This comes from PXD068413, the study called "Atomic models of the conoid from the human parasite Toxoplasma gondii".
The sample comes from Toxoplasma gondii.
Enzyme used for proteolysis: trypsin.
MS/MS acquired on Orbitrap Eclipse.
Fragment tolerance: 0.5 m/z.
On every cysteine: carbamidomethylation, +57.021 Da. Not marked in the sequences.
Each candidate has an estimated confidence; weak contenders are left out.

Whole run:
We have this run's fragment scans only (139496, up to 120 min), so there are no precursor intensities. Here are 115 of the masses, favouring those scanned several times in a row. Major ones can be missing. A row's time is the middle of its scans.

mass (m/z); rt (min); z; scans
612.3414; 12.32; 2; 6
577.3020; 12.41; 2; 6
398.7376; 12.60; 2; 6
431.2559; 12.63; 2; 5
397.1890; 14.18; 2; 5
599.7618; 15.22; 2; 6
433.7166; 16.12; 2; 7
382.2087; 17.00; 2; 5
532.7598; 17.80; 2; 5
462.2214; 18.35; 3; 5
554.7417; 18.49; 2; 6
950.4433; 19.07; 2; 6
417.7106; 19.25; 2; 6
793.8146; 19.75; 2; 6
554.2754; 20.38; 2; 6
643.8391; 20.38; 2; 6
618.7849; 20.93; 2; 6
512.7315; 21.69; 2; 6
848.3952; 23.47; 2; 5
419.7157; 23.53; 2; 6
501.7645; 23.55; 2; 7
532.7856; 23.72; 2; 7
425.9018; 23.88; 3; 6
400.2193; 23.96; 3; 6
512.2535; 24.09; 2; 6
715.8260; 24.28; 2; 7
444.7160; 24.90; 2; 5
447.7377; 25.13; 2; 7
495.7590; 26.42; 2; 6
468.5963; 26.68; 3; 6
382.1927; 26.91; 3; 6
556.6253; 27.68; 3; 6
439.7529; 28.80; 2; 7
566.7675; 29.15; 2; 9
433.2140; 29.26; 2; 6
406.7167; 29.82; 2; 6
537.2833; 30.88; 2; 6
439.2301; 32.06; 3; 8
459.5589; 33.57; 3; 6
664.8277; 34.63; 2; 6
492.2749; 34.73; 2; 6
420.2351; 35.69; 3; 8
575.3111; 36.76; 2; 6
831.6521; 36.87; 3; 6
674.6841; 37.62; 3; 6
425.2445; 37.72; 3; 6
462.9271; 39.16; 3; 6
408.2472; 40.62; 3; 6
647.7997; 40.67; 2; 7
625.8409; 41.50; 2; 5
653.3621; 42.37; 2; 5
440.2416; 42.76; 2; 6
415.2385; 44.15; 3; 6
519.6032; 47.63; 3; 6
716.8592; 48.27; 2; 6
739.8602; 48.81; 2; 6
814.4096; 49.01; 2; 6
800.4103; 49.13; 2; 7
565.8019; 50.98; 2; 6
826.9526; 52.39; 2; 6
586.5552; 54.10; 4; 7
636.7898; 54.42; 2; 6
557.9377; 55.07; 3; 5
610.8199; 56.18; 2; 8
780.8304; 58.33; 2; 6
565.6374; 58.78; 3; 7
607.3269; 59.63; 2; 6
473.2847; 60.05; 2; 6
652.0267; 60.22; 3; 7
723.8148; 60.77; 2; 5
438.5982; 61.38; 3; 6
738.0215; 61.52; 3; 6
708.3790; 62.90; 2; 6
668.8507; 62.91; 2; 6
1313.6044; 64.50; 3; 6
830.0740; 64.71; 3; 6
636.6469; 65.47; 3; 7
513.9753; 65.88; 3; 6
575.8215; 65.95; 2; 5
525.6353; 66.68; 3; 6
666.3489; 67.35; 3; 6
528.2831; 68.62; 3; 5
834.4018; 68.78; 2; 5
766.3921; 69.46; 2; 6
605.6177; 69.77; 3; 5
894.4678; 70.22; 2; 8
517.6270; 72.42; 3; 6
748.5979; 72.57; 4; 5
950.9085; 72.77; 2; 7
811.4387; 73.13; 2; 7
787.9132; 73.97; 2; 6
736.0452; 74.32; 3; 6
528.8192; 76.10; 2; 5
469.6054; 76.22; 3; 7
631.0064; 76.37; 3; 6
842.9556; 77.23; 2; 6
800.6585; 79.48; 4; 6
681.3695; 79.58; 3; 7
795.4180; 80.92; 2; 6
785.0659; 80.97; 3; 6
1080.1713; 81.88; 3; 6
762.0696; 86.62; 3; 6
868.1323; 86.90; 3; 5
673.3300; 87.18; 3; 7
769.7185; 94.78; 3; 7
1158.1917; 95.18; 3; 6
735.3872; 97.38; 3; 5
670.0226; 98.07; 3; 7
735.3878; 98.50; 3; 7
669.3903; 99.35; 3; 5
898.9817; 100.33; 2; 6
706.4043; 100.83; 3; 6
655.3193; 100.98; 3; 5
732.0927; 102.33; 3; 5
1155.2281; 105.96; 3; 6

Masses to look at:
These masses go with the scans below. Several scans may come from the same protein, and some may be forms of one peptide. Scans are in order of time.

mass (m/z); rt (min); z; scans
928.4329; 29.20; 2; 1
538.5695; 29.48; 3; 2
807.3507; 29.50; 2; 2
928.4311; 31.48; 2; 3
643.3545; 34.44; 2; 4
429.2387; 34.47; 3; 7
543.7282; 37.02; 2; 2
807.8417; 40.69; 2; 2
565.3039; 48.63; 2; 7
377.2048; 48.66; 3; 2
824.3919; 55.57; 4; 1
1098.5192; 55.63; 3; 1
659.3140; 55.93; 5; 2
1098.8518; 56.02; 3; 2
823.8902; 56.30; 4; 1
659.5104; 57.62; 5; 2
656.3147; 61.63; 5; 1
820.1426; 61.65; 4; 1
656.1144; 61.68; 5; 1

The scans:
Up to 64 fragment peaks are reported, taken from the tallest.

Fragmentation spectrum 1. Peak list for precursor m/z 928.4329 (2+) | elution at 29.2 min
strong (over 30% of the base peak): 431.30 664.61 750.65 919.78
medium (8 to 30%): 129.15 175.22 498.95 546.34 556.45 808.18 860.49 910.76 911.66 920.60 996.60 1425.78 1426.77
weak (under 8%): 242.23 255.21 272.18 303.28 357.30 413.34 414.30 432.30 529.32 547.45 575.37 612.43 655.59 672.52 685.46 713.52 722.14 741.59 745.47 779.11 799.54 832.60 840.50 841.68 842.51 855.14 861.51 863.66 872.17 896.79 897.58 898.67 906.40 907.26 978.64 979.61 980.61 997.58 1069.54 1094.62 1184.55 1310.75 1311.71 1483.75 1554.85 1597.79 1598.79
Assigned peaks: 175.22 = y1 | 303.28 = y2 | 431.30 = y3 | 546.34 = y4 | 996.60 = y7 | 498.95 = y7++ | 556.45 = y8++ | 664.61 = y10++ | 722.14 = y11++ | 750.65 = y12++ | 808.18 = y13++ | 872.17 = y14++ | 242.23 = b2 | 357.30 = b3 | 745.47 = b7 | 860.49 = b8 | 1425.78 = b12 | 413.34 = y3-H2O | 685.46 = y5-NH3 | 978.64 = y7-H2O | 1094.62 = y8-NH3 | 1597.79 = y13-NH3 | 919.78 = precursor-H2O++ | 432.30 = y3 isotope | 861.51 = b8 isotope | 997.58 = y7 isotope | 1426.77 = b12 isotope | 1598.79 = y13-NH3 isotope
Candidate sequences:
1. IKN[+0.9840]GDSEDFFRDQQR (very likely, 95%)

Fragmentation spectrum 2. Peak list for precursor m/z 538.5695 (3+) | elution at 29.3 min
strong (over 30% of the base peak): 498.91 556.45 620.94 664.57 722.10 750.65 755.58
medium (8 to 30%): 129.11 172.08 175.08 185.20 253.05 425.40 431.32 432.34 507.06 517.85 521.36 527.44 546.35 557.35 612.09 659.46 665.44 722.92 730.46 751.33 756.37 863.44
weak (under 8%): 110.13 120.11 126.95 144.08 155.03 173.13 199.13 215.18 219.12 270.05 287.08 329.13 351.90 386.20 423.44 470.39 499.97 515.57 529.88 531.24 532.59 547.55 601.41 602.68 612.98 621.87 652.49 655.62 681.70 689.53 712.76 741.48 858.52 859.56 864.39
Compared with scan 1, this peptide measures about 242.16 Da lighter. Shared peaks include scan 1's y1, y3, y4, y7++, y8++, y10++, y11++ and y12++.
Assigned peaks: 175.08 = y1 | 431.32 = y3 | 546.35 = y4 | 425.40 = y6++ | 498.91 = y7++ | 556.45 = y8++ | 620.94 = y9++ | 664.57 = y10++ | 722.10 = y11++ | 750.65 = y12++ | 172.08 = b2 | 287.08 = b3 | 120.11 = immonium F
Candidate sequences:
1. NGDSEDFFRDQQR (near certain, 99%)

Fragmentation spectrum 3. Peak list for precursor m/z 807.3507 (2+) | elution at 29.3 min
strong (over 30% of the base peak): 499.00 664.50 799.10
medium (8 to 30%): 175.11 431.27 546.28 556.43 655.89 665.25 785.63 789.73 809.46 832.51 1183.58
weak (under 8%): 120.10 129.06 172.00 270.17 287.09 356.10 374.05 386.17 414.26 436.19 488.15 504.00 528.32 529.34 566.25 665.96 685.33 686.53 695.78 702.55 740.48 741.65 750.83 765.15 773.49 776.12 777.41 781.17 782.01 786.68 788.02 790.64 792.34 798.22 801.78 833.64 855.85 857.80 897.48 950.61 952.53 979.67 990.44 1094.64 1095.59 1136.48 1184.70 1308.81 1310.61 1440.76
Same neutral mass as scan 2, in a different charge state and at about the same time. The peaks in common include scan 2's b2, b3, y1, y3, y4, y7++, y8++ and y10++.
Assigned peaks: 175.11 = y1 | 431.27 = y3 | 546.28 = y4 | 499.00 = y7++ | 556.43 = y8++ | 664.50 = y10++ | 172.00 = b2 | 287.09 = b3 | 374.05 = b4 | 765.15 = b7 | 1183.58 = b10 | 414.26 = y3-NH3 | 528.32 = y4-H2O | 529.34 = y4-NH3 | 685.33 = y5-NH3 | 832.51 = y6-NH3 | 1310.61 = y10-NH3 | 270.17 = b3-NH3 | 356.10 = b4-H2O | 120.10 = immonium F | 833.64 = y6-NH3 isotope | 1184.70 = b10 isotope
Candidate sequences:
1. NGDSEDFFRDQQR (near certain, 99%)

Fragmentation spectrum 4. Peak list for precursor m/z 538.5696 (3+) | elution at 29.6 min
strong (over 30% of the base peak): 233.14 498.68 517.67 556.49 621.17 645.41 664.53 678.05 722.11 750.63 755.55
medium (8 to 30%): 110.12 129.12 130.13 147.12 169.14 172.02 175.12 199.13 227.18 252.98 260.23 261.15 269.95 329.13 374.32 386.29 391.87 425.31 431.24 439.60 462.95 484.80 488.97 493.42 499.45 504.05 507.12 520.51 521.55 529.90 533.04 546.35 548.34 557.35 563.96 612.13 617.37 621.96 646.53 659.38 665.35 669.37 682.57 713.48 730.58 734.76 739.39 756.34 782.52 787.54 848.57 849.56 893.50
Same neutral mass as scan 3, in a different charge state and at about the same time. The peaks in common include that scan's b2, y1, y3, y4, y7++, y8++ and y10++.
Assigned peaks: 175.12 = y1 | 431.24 = y3 | 546.35 = y4 | 425.31 = y6++ | 498.68 = y7++ | 556.49 = y8++ | 621.17 = y9++ | 664.53 = y10++ | 722.11 = y11++ | 750.63 = y12++ | 172.02 = b2 | 374.32 = b4 or b7-H2O++
Candidate sequences:
1. NGDSEDFFRDQQR (near certain, 99%)

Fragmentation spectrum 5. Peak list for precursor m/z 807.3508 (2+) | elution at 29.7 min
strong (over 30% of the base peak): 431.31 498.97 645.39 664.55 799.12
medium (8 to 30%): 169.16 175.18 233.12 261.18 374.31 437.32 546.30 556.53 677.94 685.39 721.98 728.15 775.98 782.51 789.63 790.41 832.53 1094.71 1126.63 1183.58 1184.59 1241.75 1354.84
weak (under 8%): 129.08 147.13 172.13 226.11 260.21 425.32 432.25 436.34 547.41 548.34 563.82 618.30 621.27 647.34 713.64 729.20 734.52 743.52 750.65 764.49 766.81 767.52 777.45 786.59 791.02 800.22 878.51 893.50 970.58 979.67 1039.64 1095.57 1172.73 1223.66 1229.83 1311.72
The same neutral mass as scan 4, in a different charge state and at about the same time. The peaks in common include scan 4's y1, y3, y4, y6++, y7++, y8++, y10++ and y11++.
Assigned peaks: 175.18 = y1 | 431.31 = y3 | 546.30 = y4 | 425.32 = y6++ | 498.97 = y7++ | 556.53 = y8++ | 664.55 = y10++ | 721.98 = y11++ | 172.13 = b2 | 374.31 = b4 | 618.30 = b6 | 1183.58 = b10 | 1311.72 = b11 | 685.39 = y5-NH3 | 832.53 = y6-NH3 | 1223.66 = y9-NH3 | 432.25 = y3 isotope | 1184.59 = b10 isotope
Candidate sequences:
1. NGDSEDFFRDQQR (near certain, 99%)

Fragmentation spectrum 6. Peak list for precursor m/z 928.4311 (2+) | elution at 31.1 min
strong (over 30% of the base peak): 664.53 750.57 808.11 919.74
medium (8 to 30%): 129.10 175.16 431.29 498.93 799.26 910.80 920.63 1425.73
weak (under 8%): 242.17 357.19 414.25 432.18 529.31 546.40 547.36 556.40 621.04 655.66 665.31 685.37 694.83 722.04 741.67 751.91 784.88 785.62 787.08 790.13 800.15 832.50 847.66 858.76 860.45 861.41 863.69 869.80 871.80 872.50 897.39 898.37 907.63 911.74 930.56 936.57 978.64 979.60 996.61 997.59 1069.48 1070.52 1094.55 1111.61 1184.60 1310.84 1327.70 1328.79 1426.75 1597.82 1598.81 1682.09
Same precursor as scan 1, but 2 min later. Shared peaks include that scan's y4, y7, y7++, y8++, y10++, y11++, y12++ and y13++.
Assigned peaks: 175.16 = y1 | 431.29 = y3 | 546.40 = y4 | 996.61 = y7 | 498.93 = y7++ | 1111.61 = y8 | 556.40 = y8++ | 621.04 = y9++ | 1327.70 = y10 | 664.53 = y10++ | 722.04 = y11++ | 750.57 = y12++ | 808.11 = y13++ | 242.17 = b2 | 357.19 = b3 | 860.45 = b8 | 1425.73 = b12 | 685.37 = y5-NH3 | 978.64 = y7-H2O | 1094.55 = y8-NH3 | 799.26 = y13-H2O++ or y13-NH3++ | 919.74 = precursor-H2O++ | 432.18 = y3 isotope | 861.41 = b8 isotope | 997.59 = y7 isotope | 1328.79 = y10 isotope | 1426.75 = b12 isotope
Candidate sequences:
1. IKN[+0.9840]GDSEDFFRDQQR (near certain, 99%)

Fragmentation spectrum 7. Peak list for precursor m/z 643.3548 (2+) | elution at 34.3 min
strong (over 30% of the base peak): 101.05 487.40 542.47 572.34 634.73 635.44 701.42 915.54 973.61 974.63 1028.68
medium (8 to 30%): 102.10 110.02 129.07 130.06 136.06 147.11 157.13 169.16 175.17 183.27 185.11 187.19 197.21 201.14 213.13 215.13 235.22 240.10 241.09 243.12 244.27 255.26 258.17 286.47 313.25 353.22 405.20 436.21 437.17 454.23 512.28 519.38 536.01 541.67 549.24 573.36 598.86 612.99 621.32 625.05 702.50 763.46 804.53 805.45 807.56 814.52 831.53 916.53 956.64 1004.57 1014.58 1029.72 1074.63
Assigned peaks: 175.17 = y1 | 1028.68 = y9 | 258.17 = b2 | 804.53 = b7 | 1014.58 = b9 | 157.13 = y1-H2O | 255.26 = y2-NH3 | 240.10 = b2-H2O | 129.07 = a1 | 634.73 = precursor-H2O++ | 805.45 = b7 isotope | 1029.72 = y9 isotope
Candidate sequences:
1. RTQSPSFPLPR (very likely, 90%)

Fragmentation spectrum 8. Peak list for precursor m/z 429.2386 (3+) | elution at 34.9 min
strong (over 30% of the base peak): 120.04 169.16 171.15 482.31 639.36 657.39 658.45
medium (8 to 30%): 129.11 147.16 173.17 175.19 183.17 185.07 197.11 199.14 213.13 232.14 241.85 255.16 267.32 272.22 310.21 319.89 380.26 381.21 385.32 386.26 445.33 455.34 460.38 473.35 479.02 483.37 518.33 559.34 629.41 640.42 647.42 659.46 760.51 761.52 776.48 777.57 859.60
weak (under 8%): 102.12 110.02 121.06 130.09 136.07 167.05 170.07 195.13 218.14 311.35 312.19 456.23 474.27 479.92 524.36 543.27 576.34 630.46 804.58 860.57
Assigned peaks: 175.19 = y1 | 272.22 = y2 | 385.32 = y3 | 482.31 = y4 | 241.85 = y4++ | 629.41 = y5 | 386.26 = b3 | 473.35 = b4 | 657.39 = b6 | 804.58 = b7 | 255.16 = y2-NH3 | 455.34 = b4-H2O | 639.36 = b6-H2O | 129.11 = a1 | 445.33 = a4 | 120.04 = immonium F | 474.27 = b4 isotope | 483.37 = y4 isotope | 630.46 = y5 isotope | 640.42 = b6-H2O isotope
Candidate sequences:
1. RTQSPSFPLPR (near certain, 99%)

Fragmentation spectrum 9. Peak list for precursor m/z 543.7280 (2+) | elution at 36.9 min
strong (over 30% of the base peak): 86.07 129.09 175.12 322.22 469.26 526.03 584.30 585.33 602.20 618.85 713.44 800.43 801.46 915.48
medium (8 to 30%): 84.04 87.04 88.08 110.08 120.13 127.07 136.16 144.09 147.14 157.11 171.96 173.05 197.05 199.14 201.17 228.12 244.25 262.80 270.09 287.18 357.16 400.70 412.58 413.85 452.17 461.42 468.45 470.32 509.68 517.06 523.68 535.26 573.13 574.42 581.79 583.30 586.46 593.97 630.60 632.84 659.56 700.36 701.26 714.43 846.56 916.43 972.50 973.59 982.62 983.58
Against scan 2, the neutral mass is about 527.25 Da lighter. The peaks in common include scan 2's b2, b3 and y1. Shifted by that mass, divided by the ion's charge: that scan's y10++ to 400.70 (y6++ here).
Assigned peaks: 175.12 = y1 | 322.22 = y2 | 469.26 = y3 | 584.30 = y4 | 713.44 = y5 | 800.43 = y6 | 400.70 = y6++ | 915.48 = y7 | 972.50 = y8 | 171.96 = b2 | 287.18 = b3 | 157.11 = y1-H2O | 270.09 = b3-NH3 | 144.09 = a2 | 357.16 = b4-NH3 or y5++ | 120.13 = immonium F | 585.33 = y4 isotope | 714.43 = y5 isotope | 801.46 = y6 isotope | 916.43 = y7 isotope
Candidate sequences:
1. NGDSEDFFR (near certain, 99%)

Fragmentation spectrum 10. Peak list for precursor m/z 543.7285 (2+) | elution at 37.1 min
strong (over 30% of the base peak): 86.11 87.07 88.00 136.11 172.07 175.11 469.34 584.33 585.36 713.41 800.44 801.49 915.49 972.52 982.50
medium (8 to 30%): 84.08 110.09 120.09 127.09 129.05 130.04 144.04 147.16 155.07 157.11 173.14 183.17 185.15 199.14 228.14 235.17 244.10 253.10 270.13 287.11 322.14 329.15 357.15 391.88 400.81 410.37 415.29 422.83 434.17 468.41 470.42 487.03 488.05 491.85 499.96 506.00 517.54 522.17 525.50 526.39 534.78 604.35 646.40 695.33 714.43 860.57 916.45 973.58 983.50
Same precursor as scan 9 and at about the same time. The peaks in common include scan 9's y2, y3, y4, y5, y6, y6++, y7 and y8.
Assigned peaks: 175.11 = y1 | 322.14 = y2 | 469.34 = y3 | 584.33 = y4 | 713.41 = y5 | 800.44 = y6 | 400.81 = y6++ | 915.49 = y7 | 972.52 = y8 | 487.03 = y8++ | 172.07 = b2 | 287.11 = b3 | 157.11 = y1-H2O | 155.07 = b2-NH3 | 270.13 = b3-NH3 | 357.15 = b4-NH3 or y5++ | 534.78 = precursor-H2O++ | 120.09 = immonium F | 470.42 = y3 isotope | 714.43 = y5 isotope | 801.49 = y6 isotope | 916.45 = y7 isotope | 973.58 = y8 isotope
Candidate sequences:
1. NGDSEDFFR (near certain, 99%)

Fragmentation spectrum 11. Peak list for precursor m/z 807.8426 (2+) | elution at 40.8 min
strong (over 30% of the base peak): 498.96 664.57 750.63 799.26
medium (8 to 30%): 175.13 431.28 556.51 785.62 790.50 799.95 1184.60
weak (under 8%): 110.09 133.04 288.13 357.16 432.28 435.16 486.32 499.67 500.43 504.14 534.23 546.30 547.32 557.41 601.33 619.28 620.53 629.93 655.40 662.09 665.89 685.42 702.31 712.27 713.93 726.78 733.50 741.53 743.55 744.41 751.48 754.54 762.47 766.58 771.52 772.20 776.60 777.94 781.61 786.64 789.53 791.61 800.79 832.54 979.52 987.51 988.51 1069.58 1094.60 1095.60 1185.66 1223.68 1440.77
Compared with scan 5, this peptide measures about 0.98 Da heavier. Recurring here: scan 5's y1, y3, y4, y7++, y8++ and y10++.
Assigned peaks: 175.13 = y1 | 431.28 = y3 | 546.30 = y4 | 702.31 = y5 | 498.96 = y7++ | 556.51 = y8++ | 664.57 = y10++ | 750.63 = y12++ | 288.13 = b3 | 504.14 = b5 | 619.28 = b6 | 1069.58 = b9 | 1184.60 = b10 | 1440.77 = b12 | 685.42 = y5-NH3 | 832.54 = y6-NH3 | 979.52 = y7-NH3 | 1094.60 = y8-NH3 | 1223.68 = y9-NH3 | 357.16 = b4-H2O | 486.32 = b5-H2O | 601.33 = b6-H2O | 799.26 = precursor-H2O++ | 432.28 = y3 isotope | 547.32 = y4 isotope | 1095.60 = y8-NH3 isotope | 1185.66 = b10 isotope
Candidate sequences:
1. N[+0.9840]GDSEDFFRDQQR (near certain, 99%)

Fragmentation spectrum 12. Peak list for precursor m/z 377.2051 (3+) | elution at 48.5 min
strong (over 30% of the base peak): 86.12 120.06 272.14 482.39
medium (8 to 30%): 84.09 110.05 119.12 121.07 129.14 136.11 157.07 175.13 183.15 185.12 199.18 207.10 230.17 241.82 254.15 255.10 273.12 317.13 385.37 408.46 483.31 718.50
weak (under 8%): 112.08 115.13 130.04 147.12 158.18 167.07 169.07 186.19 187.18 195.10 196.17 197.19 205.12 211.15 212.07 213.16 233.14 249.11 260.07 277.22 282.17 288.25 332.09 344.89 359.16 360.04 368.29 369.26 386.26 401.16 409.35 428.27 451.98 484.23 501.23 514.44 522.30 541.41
Against scan 8, this peptide measures about 156.10 Da lighter. The peaks in common include scan 8's y1, y2, y3, y4 and y4++. Shifted by that mass: that scan's b3 to 230.17 (b2 here), b4 to 317.13 (b3 here), b6 to 501.23 (b5 here).
Assigned peaks: 175.13 = y1 | 272.14 = y2 | 385.37 = y3 | 482.39 = y4 | 241.82 = y4++ | 230.17 = b2 | 317.13 = b3 | 501.23 = b5 | 157.07 = y1-H2O | 254.15 = y2-H2O | 255.10 = y2-NH3 | 86.12 = immonium L/I | 120.06 = immonium F | 483.31 = y4 isotope
Candidate sequences:
1. TQSPSFPLPR (near certain, 99%)

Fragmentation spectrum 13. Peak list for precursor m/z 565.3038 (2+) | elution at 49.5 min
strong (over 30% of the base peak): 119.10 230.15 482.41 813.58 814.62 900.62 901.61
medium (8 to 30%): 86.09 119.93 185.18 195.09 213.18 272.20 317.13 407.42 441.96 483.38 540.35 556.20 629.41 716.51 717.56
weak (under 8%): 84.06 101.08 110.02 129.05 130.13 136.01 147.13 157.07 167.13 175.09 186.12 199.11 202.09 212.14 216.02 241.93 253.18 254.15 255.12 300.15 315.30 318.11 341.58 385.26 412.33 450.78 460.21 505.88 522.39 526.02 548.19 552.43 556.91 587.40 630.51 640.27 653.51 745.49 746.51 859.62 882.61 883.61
The same neutral mass as scan 12, at another charge. Recurring here: scan 12's b2, b3, y1, y2, y3 and y4.
Assigned peaks: 175.09 = y1 | 272.20 = y2 | 385.26 = y3 | 482.41 = y4 | 629.41 = y5 | 315.30 = y5++ | 716.51 = y6 | 813.58 = y7 | 407.42 = y7++ | 900.62 = y8 | 450.78 = y8++ | 230.15 = b2 | 317.13 = b3 | 745.49 = b7 | 157.07 = y1-H2O | 254.15 = y2-H2O | 255.12 = y2-NH3 | 882.61 = y8-H2O | 441.96 = y8-H2O++ | 212.14 = b2-H2O | 213.18 = b2-NH3 | 300.15 = b3-NH3 | 202.09 = a2 | 556.20 = precursor-H2O++ | 86.09 = immonium L/I | 483.38 = y4 isotope | 630.51 = y5 isotope | 717.56 = y6 isotope | 814.62 = y7 isotope | 901.61 = y8 isotope
Candidate sequences:
1. TQSPSFPLPR (near certain, 99%)

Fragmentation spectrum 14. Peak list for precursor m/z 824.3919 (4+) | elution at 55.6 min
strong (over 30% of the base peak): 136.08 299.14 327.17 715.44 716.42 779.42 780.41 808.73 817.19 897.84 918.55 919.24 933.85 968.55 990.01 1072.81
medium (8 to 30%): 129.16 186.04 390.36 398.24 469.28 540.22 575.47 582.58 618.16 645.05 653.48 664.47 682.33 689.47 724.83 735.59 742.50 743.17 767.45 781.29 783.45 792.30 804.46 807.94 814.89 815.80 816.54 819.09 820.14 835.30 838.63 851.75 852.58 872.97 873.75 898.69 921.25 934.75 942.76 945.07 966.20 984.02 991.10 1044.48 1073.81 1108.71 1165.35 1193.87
Assigned peaks: 682.33 = y5 | 779.42 = y6 | 390.36 = y6++ | 575.47 = y10++ | 872.97 = y22+++ | 918.55 = y23+++ | 327.17 = b2 | 398.24 = b3 | 469.28 = b4 | 540.22 = b5 | 816.54 = b14++ | 897.84 = b15++ | 933.85 = b16++ | 1072.81 = b18++ | 715.44 = b18+++ | 1165.35 = b20++ | 1193.87 = b21++ | 299.14 = a2 | 136.08 = immonium Y | 780.41 = y6 isotope
Candidate sequences:
1. YYAAAHNLRPQQFAYAYDANGKPM[+15.9949]SWSR selected as M+2 (likely, 65%)
2. YYAAAHN[+0.9840]LRPQQFAYAYDANGKPM[+15.9949]SWSR selected as M+1 (long shot, 30%)
Deamidation and a 13C precursor both add about 1 Da.

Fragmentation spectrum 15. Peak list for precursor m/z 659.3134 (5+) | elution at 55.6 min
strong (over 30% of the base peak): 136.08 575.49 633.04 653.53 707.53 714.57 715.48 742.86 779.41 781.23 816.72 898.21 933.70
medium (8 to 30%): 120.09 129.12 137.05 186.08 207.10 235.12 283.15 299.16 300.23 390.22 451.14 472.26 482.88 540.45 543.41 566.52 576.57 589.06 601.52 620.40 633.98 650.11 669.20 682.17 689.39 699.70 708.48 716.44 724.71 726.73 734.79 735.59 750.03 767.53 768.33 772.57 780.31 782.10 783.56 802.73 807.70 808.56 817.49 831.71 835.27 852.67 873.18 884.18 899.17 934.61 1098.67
Assigned peaks: 682.17 = y5 | 779.41 = y6 | 390.22 = y6++ | 482.88 = y8++ | 575.49 = y10++ | 633.04 = y11++ | 714.57 = y12++ | 750.03 = y13++ | 831.71 = y14++ | 707.53 = b12++ | 781.23 = b13++ | 816.72 = b14++ | 898.21 = b15++ | 933.70 = b16++ | 715.48 = b18+++ | 451.14 = b4-H2O | 299.16 = a2 | 120.09 = immonium F | 136.08 = immonium Y | 780.31 = y6 isotope
Candidate sequences:
1. YYAAAHNLRPQQFAYAYDANGKPM[+15.9949]SWSR (very likely, 90%)

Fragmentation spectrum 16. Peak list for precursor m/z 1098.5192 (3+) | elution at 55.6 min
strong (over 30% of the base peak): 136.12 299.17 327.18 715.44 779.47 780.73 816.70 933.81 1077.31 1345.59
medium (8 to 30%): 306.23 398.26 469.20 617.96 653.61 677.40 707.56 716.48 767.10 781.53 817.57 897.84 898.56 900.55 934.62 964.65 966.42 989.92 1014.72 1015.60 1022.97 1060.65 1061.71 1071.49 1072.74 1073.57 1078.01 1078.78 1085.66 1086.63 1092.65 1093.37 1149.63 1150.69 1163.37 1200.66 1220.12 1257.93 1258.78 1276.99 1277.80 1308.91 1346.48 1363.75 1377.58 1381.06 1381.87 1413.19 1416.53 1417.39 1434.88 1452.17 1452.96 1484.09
Assigned peaks: 779.47 = y6 | 964.65 = y8 | 1078.78 = y9 | 1149.63 = y10 | 1308.91 = y22++ | 1377.58 = y23++ | 1484.09 = y26++ | 989.92 = y26+++ | 327.18 = b2 | 398.26 = b3 | 469.20 = b4 | 677.40 = b6 | 1060.65 = b9 | 707.56 = b12++ | 780.73 = b13++ | 816.70 = b14++ | 933.81 = b16++ | 1072.74 = b18++ | 715.44 = b18+++ | 1257.93 = b22++ | 299.17 = a2 | 1092.65 = precursor-H2O+++ | 136.12 = immonium Y | 1061.71 = b9 isotope | 1150.69 = y10 isotope
Candidate sequences:
1. YYAAAHNLRPQQFAYAYDANGKPM[+15.9949]SWSR selected as M+1 (likely, 80%)

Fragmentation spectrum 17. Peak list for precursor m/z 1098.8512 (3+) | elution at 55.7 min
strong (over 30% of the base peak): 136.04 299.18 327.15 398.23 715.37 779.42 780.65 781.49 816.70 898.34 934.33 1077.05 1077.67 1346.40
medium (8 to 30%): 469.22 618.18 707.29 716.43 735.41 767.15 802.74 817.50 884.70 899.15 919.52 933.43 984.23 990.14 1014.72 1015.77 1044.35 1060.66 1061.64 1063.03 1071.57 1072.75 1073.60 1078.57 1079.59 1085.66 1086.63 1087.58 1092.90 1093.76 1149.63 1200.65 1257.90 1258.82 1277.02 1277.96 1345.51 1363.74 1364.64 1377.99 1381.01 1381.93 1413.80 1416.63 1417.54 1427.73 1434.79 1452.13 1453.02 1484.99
Assigned peaks: 779.42 = y6 | 1149.63 = y10 | 1427.73 = y12 | 327.15 = b2 | 398.23 = b3 | 469.22 = b4 | 1060.66 = b9 | 1413.80 = b12 | 816.70 = b14++ | 898.34 = b15++ | 933.43 = b16++ | 1072.75 = b18++ | 715.37 = b18+++ | 1257.90 = b22++ | 299.18 = a2 | 136.04 = immonium Y | 1061.64 = b9 isotope
Candidate sequences:
1. YYAAAHNLRPQQFAYAYDANGKPM[+15.9949]SWSR selected as M+2 (very likely, 90%)

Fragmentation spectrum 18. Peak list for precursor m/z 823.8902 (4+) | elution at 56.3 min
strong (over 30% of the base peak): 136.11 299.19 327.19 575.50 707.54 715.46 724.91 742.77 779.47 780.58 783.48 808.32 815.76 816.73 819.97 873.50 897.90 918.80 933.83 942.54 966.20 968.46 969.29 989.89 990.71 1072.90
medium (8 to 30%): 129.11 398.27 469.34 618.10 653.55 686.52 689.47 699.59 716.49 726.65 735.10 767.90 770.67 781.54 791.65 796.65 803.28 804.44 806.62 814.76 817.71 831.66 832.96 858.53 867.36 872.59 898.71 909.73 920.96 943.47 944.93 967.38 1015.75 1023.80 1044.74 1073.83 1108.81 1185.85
Same neutral mass as scan 15, in a different charge state. Shared peaks include scan 15's b12++, b14++, b15++, b16++, b18+++, y6, y10++ and y14++.
Assigned peaks: 779.47 = y6 | 575.50 = y10++ | 831.66 = y14++ | 918.80 = y23+++ | 942.54 = y24+++ | 966.20 = y25+++ | 989.89 = y26+++ | 327.19 = b2 | 398.27 = b3 | 469.34 = b4 | 707.54 = b12++ | 816.73 = b14++ | 897.90 = b15++ | 933.83 = b16++ | 1072.90 = b18++ | 715.46 = b18+++ | 299.19 = a2 | 136.11 = immonium Y | 780.58 = y6 isotope
Candidate sequences:
1. YYAAAHNLRPQQFAYAYDANGKPM[+15.9949]SWSR (near certain, 99%)

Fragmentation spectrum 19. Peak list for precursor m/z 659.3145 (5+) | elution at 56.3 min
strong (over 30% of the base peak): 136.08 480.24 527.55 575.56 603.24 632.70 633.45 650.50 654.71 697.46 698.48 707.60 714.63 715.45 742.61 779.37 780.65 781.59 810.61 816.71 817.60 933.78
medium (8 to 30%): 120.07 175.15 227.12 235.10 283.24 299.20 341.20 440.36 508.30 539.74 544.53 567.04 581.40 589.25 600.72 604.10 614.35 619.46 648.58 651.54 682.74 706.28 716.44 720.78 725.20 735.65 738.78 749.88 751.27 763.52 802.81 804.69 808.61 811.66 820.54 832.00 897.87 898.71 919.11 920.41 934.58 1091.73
Same neutral mass as scan 18, in a different charge state and at about the same time. Recurring here: that scan's b12++, b14++, b15++, b16++, b18+++, y6 and y10++.
Assigned peaks: 175.15 = y1 | 779.37 = y6 | 539.74 = y9++ | 575.56 = y10++ | 749.88 = y13++ | 707.60 = b12++ | 816.71 = b14++ | 897.87 = b15++ | 933.78 = b16++ | 715.45 = b18+++ | 920.41 = b24+++ | 299.20 = a2 | 120.07 = immonium F | 136.08 = immonium Y
Candidate sequences:
1. YYAAAHNLRPQQFAYAYDANGKPM[+15.9949]SWSR (very likely, 90%)

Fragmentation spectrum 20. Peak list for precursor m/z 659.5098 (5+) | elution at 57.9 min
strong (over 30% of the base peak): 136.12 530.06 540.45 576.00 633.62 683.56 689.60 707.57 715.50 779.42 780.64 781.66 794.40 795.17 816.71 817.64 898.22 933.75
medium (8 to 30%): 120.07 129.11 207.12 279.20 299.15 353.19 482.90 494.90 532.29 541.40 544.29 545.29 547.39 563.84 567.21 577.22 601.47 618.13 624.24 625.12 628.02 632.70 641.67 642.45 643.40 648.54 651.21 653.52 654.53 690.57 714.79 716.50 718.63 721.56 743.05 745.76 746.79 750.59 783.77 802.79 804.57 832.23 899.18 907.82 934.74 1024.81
Against scan 19, this peptide measures about 0.98 Da heavier. Recurring here: that scan's b12++, b14++, b15++, b16++, b18+++, y6 and y10++.
Assigned peaks: 779.42 = y6 | 482.90 = y8++ | 576.00 = y10++ | 633.62 = y11++ | 714.79 = y12++ | 750.59 = y13++ | 832.23 = y14++ | 643.40 = b11++ | 707.57 = b12++ | 816.71 = b14++ | 898.22 = b15++ | 933.75 = b16++ | 715.50 = b18+++ | 299.15 = a2 | 540.45 = y9++ or b5 | 120.07 = immonium F | 136.12 = immonium Y
Candidate sequences:
1. YYAAAHNLRPQQFAYAYDAN[+0.9840]GKPM[+15.9949]SWSR (likely, 70%)

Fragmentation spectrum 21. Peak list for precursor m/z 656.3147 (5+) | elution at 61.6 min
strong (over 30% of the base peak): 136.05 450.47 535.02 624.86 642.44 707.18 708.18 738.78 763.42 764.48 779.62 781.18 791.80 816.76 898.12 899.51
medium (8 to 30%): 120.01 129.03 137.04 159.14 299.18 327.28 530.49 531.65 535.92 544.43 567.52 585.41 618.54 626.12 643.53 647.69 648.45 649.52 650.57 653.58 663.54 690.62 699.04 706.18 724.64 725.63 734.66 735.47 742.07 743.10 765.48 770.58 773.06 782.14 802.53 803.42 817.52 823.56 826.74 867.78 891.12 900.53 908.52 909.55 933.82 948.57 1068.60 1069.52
Assigned peaks: 535.02 = y4 | 763.42 = y6 | 948.57 = y8 | 624.86 = y11++ | 742.07 = y13++ | 823.56 = y14++ | 791.80 = y20+++ | 867.78 = y22+++ | 327.28 = b2 | 781.18 = b13++ | 816.76 = b14++ | 898.12 = b15++ | 933.82 = b16++ | 299.18 = a2 | 120.01 = immonium F | 136.05 = immonium Y | 159.14 = immonium W | 535.92 = y4 isotope | 764.48 = y6 isotope
Candidate sequences:
1. YYAAAHNLRPQQFAYAYDANGKPMSWSR selected as M+1 (very likely, 95%)

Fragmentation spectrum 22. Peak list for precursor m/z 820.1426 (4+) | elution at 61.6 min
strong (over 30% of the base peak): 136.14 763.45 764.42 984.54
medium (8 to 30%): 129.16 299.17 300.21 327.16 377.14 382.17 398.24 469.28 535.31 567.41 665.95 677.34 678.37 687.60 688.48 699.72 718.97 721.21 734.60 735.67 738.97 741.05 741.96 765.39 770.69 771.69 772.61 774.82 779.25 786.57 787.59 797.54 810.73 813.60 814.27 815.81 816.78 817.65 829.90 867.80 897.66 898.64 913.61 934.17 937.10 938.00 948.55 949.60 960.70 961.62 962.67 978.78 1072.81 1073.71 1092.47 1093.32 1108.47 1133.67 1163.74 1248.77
Assigned peaks: 535.31 = y4 | 763.45 = y6 | 382.17 = y6++ | 948.55 = y8 | 1133.67 = y10 | 937.10 = y24+++ | 960.70 = y25+++ | 984.54 = y26+++ | 327.16 = b2 | 398.24 = b3 | 469.28 = b4 | 677.34 = b6 | 816.78 = b14++ | 1072.81 = b18++ | 299.17 = a2 | 1248.77 = y11 or b22-H2O++ | 136.14 = immonium Y | 764.42 = y6 isotope
Candidate sequences:
1. YYAAAHNLRPQQFAYAYDANGKPMSWSR selected as M+1 (very likely, 90%)

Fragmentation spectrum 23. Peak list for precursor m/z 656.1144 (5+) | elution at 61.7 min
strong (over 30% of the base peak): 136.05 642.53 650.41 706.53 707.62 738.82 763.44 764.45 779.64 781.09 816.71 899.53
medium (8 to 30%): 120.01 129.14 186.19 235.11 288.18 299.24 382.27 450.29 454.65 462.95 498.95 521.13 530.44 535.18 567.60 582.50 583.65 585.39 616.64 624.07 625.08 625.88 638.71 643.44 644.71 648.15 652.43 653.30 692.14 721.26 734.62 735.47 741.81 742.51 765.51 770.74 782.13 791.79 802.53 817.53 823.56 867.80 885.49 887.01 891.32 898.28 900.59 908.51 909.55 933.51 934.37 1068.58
Relative to scan 15, the neutral mass is about 15.99 Da lighter. The peaks in common include that scan's b13++, b14++, b15++ and b16++. Shifted by that mass, divided by the ion's charge: scan 15's y6 to 763.44, y6++ to 382.27, y11++ to 625.08, y12++ to 706.53, y14++ to 823.56.
Assigned peaks: 535.18 = y4 | 763.44 = y6 | 382.27 = y6++ | 891.32 = y7 | 625.08 = y11++ | 706.53 = y12++ | 823.56 = y14++ | 867.80 = y22+++ | 781.09 = b13++ | 816.71 = b14++ | 898.28 = b15++ | 933.51 = b16++ | 299.24 = a2 | 707.62 = b12++ or y18+++ | 120.01 = immonium F | 136.05 = immonium Y | 764.45 = y6 isotope
Candidate sequences:
1. YYAAAHNLRPQQFAYAYDANGKPMSWSR (near certain, 99%)

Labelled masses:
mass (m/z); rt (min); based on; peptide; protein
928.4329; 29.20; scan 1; IKN[+0.9840]GDSEDFFRDQQR; Uncharacterized protein (A0A125YLZ6)
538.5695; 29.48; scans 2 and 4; NGDSEDFFRDQQR; Uncharacterized protein (A0A125YLZ6)
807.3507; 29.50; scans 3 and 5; NGDSEDFFRDQQR; Uncharacterized protein (A0A125YLZ6)
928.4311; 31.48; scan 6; IKN[+0.9840]GDSEDFFRDQQR; Uncharacterized protein (A0A125YLZ6)
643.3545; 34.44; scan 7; RTQSPSFPLPR; Uncharacterized protein (A0A125YLZ6)
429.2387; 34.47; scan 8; RTQSPSFPLPR; Uncharacterized protein (A0A125YLZ6)
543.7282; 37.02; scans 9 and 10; NGDSEDFFR; Uncharacterized protein (A0A125YLZ6)
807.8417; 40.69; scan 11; N[+0.9840]GDSEDFFRDQQR; Uncharacterized protein (A0A125YLZ6)
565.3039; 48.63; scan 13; TQSPSFPLPR; Uncharacterized protein (A0A125YLZ6)
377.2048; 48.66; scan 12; TQSPSFPLPR; Uncharacterized protein (A0A125YLZ6)
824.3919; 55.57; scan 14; YYAAAHNLRPQQFAYAYDANGKPM[+15.9949]SWSR selected as M+2 (uncertain); Uncharacterized protein (A0A125YLZ6)
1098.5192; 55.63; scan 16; YYAAAHNLRPQQFAYAYDANGKPM[+15.9949]SWSR selected as M+1 (uncertain); Uncharacterized protein (A0A125YLZ6), if the peptide is right
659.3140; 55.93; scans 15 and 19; YYAAAHNLRPQQFAYAYDANGKPM[+15.9949]SWSR; Uncharacterized protein (A0A125YLZ6)
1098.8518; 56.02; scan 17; YYAAAHNLRPQQFAYAYDANGKPM[+15.9949]SWSR selected as M+2; Uncharacterized protein (A0A125YLZ6)
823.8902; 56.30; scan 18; YYAAAHNLRPQQFAYAYDANGKPM[+15.9949]SWSR; Uncharacterized protein (A0A125YLZ6)
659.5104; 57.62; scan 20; YYAAAHNLRPQQFAYAYDAN[+0.9840]GKPM[+15.9949]SWSR (uncertain); Uncharacterized protein (A0A125YLZ6), if the peptide is right
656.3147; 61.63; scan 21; YYAAAHNLRPQQFAYAYDANGKPMSWSR selected as M+1; Uncharacterized protein (A0A125YLZ6)
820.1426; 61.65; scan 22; YYAAAHNLRPQQFAYAYDANGKPMSWSR selected as M+1; Uncharacterized protein (A0A125YLZ6)
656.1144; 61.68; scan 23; YYAAAHNLRPQQFAYAYDANGKPMSWSR; Uncharacterized protein (A0A125YLZ6)

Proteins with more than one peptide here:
- Scans 1, 2, 3, 4, 5, 6, 7, 8, 9, 10, 11, 12, 13, 14, 15, 17, 18, 19, 21, 22 and 23: 6 peptides of Uncharacterized protein (TGME49_266630, A0A125YLZ6). These scans cover residues 199-213, 216-226 and 232-259 of its 582 residues. Scans 16 and 20 may belong here too.